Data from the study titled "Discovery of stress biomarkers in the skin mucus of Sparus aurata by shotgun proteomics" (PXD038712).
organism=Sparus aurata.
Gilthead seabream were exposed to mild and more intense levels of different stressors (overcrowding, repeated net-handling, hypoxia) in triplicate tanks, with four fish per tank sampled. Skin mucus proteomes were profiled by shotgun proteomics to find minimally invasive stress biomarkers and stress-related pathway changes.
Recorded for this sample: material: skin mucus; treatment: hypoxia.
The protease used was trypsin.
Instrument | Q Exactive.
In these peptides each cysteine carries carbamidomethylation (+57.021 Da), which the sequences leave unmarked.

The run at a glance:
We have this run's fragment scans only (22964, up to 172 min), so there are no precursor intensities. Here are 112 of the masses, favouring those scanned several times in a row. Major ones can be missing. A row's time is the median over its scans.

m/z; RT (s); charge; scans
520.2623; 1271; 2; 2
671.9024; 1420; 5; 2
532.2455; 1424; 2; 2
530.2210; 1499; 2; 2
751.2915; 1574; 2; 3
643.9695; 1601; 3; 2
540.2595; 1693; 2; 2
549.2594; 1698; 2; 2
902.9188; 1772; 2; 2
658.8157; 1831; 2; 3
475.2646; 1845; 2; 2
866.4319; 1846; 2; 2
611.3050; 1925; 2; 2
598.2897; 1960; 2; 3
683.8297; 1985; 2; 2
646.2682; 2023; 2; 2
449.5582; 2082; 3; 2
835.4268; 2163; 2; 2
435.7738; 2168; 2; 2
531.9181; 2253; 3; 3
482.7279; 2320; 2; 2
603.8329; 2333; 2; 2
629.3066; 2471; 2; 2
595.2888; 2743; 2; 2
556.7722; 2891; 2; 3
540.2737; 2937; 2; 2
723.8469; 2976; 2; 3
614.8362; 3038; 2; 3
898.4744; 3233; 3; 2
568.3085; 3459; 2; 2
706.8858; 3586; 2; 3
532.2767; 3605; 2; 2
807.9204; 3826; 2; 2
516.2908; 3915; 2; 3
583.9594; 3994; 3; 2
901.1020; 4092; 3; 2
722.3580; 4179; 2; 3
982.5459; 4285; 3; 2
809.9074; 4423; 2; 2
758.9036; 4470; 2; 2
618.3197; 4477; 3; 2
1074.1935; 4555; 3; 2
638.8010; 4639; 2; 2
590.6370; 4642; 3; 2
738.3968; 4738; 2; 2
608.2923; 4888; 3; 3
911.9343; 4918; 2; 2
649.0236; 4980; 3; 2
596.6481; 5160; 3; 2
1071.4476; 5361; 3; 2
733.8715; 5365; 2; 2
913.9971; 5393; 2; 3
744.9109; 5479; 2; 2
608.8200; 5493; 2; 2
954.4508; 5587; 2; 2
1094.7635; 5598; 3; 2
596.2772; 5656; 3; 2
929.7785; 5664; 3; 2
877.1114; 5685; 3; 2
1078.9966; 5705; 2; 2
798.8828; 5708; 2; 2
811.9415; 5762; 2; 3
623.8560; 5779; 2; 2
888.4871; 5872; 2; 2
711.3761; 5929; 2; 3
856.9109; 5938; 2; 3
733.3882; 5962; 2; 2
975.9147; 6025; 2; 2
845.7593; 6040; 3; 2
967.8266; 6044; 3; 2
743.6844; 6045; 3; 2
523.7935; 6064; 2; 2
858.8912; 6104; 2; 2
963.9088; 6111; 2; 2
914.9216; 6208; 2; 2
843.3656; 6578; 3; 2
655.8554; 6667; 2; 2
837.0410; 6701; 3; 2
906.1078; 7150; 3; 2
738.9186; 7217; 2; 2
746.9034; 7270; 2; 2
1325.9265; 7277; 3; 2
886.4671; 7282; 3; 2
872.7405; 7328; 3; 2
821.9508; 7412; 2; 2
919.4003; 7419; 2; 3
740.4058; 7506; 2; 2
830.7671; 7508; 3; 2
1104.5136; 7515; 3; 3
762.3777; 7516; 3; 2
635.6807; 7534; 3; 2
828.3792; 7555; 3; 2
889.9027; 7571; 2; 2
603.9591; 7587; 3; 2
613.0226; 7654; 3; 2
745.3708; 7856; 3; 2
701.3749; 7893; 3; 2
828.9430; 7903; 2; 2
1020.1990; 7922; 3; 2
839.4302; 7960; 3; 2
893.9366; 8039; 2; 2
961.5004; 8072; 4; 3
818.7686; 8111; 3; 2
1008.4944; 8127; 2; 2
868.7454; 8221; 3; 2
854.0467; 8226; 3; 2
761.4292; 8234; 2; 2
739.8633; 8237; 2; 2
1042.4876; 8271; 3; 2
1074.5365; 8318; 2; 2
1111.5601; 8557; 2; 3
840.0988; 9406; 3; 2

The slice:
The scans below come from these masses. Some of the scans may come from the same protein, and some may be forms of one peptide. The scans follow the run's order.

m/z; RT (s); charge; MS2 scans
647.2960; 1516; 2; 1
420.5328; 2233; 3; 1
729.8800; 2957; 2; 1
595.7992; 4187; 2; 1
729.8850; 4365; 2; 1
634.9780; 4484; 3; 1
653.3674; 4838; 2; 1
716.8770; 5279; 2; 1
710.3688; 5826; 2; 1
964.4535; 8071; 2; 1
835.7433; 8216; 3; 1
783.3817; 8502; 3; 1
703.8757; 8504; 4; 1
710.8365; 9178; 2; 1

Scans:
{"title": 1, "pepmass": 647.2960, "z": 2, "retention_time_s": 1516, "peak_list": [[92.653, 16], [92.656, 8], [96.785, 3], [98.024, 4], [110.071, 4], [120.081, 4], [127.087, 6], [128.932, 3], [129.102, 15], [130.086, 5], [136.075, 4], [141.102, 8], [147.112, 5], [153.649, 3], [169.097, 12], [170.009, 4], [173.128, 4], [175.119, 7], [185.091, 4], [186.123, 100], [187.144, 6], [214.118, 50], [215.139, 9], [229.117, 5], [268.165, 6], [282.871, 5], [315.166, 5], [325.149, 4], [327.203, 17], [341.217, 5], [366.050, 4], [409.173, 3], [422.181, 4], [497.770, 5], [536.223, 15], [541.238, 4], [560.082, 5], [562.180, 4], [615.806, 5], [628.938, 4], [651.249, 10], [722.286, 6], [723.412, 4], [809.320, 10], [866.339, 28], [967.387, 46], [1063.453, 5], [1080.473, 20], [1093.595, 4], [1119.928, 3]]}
Identified fragments:
* 175.119 = y1
* 422.181 = y3
* 536.223 = y4
* 651.249 = y5
* 722.286 = y6
* 809.320 = y7
* 866.339 = y8
* 967.387 = y9
* 1080.473 = y10
* 214.118 = b2
* 327.203 = b3
* 1063.453 = y10-NH3
* 186.123 = a2
* 187.144 = int(LT-CO)
* 215.139 = int(LT)
Possible sequences:
  NVLTGSADNSCR [0.99]
From: Eukaryotic translation initiation factor 3 subunit I (EIF3I, A0A671THB7)

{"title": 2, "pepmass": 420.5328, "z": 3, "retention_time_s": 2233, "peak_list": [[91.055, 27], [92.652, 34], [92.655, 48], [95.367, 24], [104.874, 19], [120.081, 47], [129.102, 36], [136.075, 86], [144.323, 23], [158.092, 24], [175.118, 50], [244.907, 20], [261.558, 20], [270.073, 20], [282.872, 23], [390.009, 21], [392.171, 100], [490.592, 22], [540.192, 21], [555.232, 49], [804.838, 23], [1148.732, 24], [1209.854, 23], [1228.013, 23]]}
Identified fragments:
* 175.118 = y1
* 392.171 = y3
* 158.092 = y1-NH3
* 120.081 = imm. F
* 136.075 = imm. Y
Possible sequences:
  KYNESFVGCR [0.60]
From: Shugoshin C-terminal domain-containing protein (sgo1, A0A671V325), if the peptide is right

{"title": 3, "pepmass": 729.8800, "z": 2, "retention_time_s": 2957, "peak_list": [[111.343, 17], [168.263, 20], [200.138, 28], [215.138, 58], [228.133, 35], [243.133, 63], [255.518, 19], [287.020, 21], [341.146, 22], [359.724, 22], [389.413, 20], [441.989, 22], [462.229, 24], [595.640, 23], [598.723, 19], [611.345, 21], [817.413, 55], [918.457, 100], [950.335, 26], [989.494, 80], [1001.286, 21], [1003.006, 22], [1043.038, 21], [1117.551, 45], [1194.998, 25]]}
Identified fragments:
* 462.229 = y4
* 817.413 = y8
* 918.457 = y9
* 989.494 = y10
* 1117.551 = y11
* 243.133 = b2
* 215.138 = a2
* 200.138 = int(VQ-CO)
* 228.133 = int(VQ)
Possible sequences:
  ELVQATGANLESAR [0.90]
From: Inter-alpha-trypsin inhibitor heavy chain 3b, tandem duplicate 2 (itih3b.2, A0A671YDN4)

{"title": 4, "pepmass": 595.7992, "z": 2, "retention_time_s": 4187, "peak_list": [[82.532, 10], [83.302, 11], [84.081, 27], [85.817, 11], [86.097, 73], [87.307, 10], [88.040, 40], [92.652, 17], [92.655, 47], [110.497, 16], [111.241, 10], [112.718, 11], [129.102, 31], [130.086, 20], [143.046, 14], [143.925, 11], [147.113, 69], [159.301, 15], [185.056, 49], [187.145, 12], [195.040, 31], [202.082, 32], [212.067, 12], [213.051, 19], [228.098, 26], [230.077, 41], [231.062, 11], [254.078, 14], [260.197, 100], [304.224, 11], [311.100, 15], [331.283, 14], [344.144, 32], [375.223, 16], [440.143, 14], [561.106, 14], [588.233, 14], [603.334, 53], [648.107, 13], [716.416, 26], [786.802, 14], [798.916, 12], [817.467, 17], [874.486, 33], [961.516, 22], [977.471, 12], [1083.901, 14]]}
Identified fragments:
* 147.113 = y1
* 260.197 = y2
* 375.223 = y3
* 603.334 = y5
* 716.416 = y6
* 817.467 = y7
* 874.486 = y8
* 961.516 = y9
* 230.077 = b2
* 129.102 = y1-H2O
* 130.086 = y1-NH3
* 212.067 = b2-H2O
* 213.051 = b2-NH3
* 88.040 = a1
* 202.082 = a2
* 344.144 = int(DLD)
* 84.081 = imm. K-NH3
* 86.097 = imm. L/I
Possible sequences:
  DNSGTIDLDIK [0.99]
From: Calpain small subunit 1-like (LOC115569860, A0A671TVS1)

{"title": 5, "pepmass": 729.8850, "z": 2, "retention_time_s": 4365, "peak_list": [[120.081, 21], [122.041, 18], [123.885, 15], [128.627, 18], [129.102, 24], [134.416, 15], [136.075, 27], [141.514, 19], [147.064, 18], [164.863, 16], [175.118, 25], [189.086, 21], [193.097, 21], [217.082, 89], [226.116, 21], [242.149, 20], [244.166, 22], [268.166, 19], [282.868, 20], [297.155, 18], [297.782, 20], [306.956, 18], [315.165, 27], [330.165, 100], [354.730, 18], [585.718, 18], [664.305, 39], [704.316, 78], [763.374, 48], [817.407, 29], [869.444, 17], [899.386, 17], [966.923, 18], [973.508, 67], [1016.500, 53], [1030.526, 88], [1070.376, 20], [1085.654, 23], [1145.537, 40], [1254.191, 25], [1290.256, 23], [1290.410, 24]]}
Identified fragments:
* 664.305 = y6
* 763.374 = y7
* 973.508 = y9
* 1030.526 = y10
* 217.082 = b2
* 330.165 = b3
* 129.102 = y1-H2O
* 315.165 = y3-NH3
* 189.086 = a2
* 268.166 = int(GPI)
Possible sequences:
  TDLVGPIVCTAANK [0.90]
From: Carcinoembryonic antigen-related cell adhesion molecule 20-like (LOC115577700, A0A671TXM6)
Another precursor seems to contribute: NSLEAQIAEAEER, 2+, precursor 730.35. Ions: y1 175.118, y6 704.316, y7 817.407, y9 1016.500, y10 1145.537

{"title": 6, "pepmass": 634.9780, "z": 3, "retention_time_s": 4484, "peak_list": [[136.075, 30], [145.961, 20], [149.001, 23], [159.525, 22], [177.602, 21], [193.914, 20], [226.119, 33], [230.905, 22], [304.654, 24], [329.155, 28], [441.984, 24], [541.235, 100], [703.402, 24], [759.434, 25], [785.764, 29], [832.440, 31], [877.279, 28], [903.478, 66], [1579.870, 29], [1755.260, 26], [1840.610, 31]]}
Identified fragments:
* 703.402 = y6
* 832.440 = y7
* 903.478 = y8
* 329.155 = b3
* 541.235 = b5
Possible sequences:
  GRDPDPQSFAEDSQLLK [0.90]
From: SUMO-activating enzyme subunit 1 (SAE1, A0A671WGM5)

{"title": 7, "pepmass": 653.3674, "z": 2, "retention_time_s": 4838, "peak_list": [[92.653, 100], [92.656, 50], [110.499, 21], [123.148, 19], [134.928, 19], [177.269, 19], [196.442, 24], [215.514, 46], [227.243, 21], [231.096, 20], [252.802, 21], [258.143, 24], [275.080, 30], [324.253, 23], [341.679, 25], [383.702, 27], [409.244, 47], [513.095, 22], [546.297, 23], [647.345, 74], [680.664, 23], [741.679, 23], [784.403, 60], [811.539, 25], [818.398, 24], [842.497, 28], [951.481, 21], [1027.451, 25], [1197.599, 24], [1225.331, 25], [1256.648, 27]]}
Identified fragments:
* 546.297 = y5
* 647.345 = y6
* 784.403 = y7
* 409.244 = b4
* 383.702 = y7-H2O^2
* 258.143 = int(SAV)
Possible sequences:
  [Gln->pyro-Glu]-QLALLHTNSAVR [0.90]
From: Eukaryotic translation initiation factor 3 subunit I (EIF3I, A0A671THB7)

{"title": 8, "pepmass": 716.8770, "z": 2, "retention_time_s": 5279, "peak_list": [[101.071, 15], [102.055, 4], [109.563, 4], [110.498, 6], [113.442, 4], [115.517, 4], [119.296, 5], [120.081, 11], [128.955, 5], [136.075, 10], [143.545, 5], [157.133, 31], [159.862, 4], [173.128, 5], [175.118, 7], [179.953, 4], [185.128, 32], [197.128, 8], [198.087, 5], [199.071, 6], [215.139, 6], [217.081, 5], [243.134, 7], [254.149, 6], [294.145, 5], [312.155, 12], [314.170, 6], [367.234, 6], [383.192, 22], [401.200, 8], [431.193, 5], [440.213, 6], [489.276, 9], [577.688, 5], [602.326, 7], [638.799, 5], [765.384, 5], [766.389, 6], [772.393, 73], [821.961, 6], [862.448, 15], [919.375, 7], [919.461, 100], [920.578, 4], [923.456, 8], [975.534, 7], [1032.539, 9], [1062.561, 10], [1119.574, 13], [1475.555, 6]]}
Identified fragments:
* 175.118 = y1
* 489.276 = y4
* 772.393 = y7
* 919.461 = y8
* 1032.539 = y9
* 1119.574 = y10
* 185.128 = b2
* 314.170 = b3
* 401.200 = b4
* 383.192 = b4-H2O
* 157.133 = a2
* 199.071 = int(ES-H2O)
* 215.139 = int(LE-CO)
* 217.081 = int(ES)
* 243.134 = int(LE)
* 431.193 = int(FGPE)
* 101.071 = imm. Q
* 102.055 = imm. E
* 120.081 = imm. F
Possible sequences:
  ALESIFGPESVQR [0.99]
From: Uncharacterized LOC115588455 (LOC115588455, A0A671TVD5)

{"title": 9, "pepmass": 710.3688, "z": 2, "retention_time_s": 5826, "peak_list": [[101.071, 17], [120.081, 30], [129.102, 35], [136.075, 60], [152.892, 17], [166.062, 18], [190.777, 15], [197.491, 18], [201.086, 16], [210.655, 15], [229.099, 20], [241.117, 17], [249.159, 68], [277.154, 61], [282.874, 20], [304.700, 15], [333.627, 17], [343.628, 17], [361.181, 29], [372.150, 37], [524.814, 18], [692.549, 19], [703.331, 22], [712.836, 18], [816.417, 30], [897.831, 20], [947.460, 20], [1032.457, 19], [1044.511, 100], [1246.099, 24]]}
Identified fragments:
* 361.181 = y3
* 703.331 = y6
* 816.417 = y7
* 947.460 = y8
* 1044.511 = y9
* 277.154 = b2
* 249.159 = a2
* 229.099 = int(PM)
* 101.071 = imm. Q
* 136.075 = imm. Y
Possible sequences:
  YIVPMIQVDGER [0.99]
From: alcohol dehydrogenase (NADP(+)) (AKR1A1, A0A671UXD9)

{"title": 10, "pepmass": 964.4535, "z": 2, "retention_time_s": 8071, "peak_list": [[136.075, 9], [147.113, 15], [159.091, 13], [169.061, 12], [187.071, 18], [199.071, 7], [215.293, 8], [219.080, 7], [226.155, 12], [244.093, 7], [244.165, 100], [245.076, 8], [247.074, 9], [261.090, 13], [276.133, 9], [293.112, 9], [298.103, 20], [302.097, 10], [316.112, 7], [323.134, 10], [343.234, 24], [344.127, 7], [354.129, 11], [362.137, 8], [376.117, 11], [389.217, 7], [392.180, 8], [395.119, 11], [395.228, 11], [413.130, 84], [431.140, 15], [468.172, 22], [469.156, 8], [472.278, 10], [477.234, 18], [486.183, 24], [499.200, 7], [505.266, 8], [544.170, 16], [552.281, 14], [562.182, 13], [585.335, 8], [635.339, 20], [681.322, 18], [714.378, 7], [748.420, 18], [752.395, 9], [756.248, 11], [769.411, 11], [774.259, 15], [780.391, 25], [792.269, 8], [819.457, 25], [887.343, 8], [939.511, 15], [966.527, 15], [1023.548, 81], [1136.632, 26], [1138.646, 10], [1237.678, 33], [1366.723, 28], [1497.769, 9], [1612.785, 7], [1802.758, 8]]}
Identified fragments:
* 147.113 = y1
* 244.165 = y2
* 343.234 = y3
* 472.278 = y4
* 635.339 = y5
* 748.420 = y6
* 819.457 = y7
* 966.527 = y8
* 1023.548 = y9
* 1136.632 = y10
* 1237.678 = y11
* 1366.723 = y12
* 1497.769 = y13
* 1612.785 = y14
* 187.071 = b2
* 316.112 = b3
* 431.140 = b4
* 562.182 = b5
* 792.269 = b7
* 226.155 = y2-H2O
* 169.061 = b2-H2O
* 298.103 = b3-H2O
* 413.130 = b4-H2O
* 544.170 = b5-H2O
* 774.259 = b7-H2O
* 887.343 = b8-H2O
* 219.080 = int(DM-CO)
* 245.076 = int(ED)
* 247.074 = int(DM)
* 261.090 = int(ME)
* 276.133 = int(GFA)
* 293.112 = int(YE)
* 302.097 = int(GED)
* 344.127 = int(MET-H2O)
* 362.137 = int(MET)
* 376.117 = int(EDM)
* 389.217 = int(IGFA)
* 392.180 = int(YEV)
* 477.234 = int(ALYE)
* 505.266 = int(LYEV)
* 136.075 = imm. Y
Possible sequences:
  EGEDMETIGFALYEVPK [0.99]
From: Calpain-1 catalytic subunit (CAPN1, A0A671V5F1)

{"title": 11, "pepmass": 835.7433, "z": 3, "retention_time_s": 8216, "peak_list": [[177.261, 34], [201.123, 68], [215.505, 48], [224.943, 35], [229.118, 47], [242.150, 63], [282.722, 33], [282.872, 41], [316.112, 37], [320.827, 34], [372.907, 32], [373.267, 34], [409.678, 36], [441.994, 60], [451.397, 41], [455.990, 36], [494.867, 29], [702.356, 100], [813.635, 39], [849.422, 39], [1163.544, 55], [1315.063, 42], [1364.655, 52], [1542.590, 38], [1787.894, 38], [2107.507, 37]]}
Identified fragments:
* 702.356 = y6
* 849.422 = y7
* 1163.544 = y10
* 229.118 = b2
* 201.123 = a2
Possible sequences:
  EVLQEVLDTDLSNEAFPFSSHK [0.60]
From: Sarcosine dehydrogenase, mitochondrial (SARDH, A0A671X3W7), if the peptide is right

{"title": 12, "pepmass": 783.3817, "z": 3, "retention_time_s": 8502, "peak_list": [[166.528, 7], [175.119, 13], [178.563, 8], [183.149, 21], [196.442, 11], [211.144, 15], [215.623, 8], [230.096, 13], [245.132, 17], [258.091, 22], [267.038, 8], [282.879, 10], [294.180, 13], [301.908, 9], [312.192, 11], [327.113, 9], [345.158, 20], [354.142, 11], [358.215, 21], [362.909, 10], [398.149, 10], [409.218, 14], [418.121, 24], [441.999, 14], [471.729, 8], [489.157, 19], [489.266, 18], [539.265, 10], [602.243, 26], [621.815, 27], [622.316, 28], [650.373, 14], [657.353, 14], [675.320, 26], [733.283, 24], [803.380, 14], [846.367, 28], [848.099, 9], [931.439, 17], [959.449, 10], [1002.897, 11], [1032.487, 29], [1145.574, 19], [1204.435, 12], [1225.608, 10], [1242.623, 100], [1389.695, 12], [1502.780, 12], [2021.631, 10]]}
Identified fragments:
* 175.119 = y1
* 409.218 = y3
* 675.320 = y5
* 803.380 = y6
* 931.439 = y7
* 1032.487 = y8
* 1145.574 = y9
* 1242.623 = y10
* 621.815 = y10^2
* 1389.695 = y11
* 1502.780 = y12
* 258.091 = b2
* 418.121 = b3
* 489.157 = b4
* 602.243 = b5
* 733.283 = b6
* 846.367 = b7
* 959.449 = b8
* 230.096 = a2
* 183.149 = int(PL-CO)
* 211.144 = int(PL)
* 245.132 = int(LM)
* 294.180 = int(PLT-H2O)
* 312.192 = int(PLT)
* 345.158 = int(CAL)
* 354.142 = int(HES)
* 358.215 = int(LML)
* 622.316 = y10^2 13C
Possible sequences:
  PCCALMLLFPLTQQHESFR [0.99]
From: Ubiquitin carboxyl-terminal hydrolase (UCHL1, A0A671YXK2)

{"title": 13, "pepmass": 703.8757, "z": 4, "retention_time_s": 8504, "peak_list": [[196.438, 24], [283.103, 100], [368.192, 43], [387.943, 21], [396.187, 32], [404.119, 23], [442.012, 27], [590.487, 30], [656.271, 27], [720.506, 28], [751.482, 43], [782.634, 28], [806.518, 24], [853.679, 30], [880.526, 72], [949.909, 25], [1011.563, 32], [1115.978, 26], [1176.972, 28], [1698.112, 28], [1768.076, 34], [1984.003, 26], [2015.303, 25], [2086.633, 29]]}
Identified fragments: none
Possible sequences: unassigned

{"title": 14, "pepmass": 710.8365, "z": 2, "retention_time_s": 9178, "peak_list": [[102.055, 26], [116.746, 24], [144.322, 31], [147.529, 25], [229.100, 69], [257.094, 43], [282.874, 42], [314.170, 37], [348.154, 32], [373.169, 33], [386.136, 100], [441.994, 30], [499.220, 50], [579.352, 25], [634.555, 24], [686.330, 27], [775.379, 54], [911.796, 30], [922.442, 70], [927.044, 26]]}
Identified fragments: none
Possible sequences: no peptide assigned

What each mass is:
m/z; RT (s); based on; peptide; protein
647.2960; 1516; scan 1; NVLTGSADNSCR; EIF3I
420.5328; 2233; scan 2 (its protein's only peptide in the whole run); KYNESFVGCR (uncertain); sgo1, if the peptide is right (rests on one peptide)
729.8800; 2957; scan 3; ELVQATGANLESAR; itih3b.2
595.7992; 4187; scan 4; DNSGTIDLDIK; Calpain small subunit 1-like (A0A671TVS1)
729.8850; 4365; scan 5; TDLVGPIVCTAANK; Carcinoembryonic antigen-related cell adhesion molecule 20-like (A0A671TXM6)
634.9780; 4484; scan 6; GRDPDPQSFAEDSQLLK; SAE1
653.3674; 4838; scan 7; [Gln->pyro-Glu]-QLALLHTNSAVR; EIF3I
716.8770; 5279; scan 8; ALESIFGPESVQR; Uncharacterized LOC115588455 (A0A671TVD5)
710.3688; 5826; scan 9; YIVPMIQVDGER; AKR1A1
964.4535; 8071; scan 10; EGEDMETIGFALYEVPK; CAPN1
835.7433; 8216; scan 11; EVLQEVLDTDLSNEAFPFSSHK (uncertain); SARDH, if the peptide is right
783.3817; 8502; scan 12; PCCALMLLFPLTQQHESFR; UCHL1
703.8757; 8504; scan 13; not assigned; -
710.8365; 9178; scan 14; not assigned; -

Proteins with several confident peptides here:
- Scans 1 and 7: 2 peptides of Eukaryotic translation initiation factor 3 subunit I (EIF3I, A0A671THB7). These scans cover residues 66-77 and 86-97 of its 325 residues.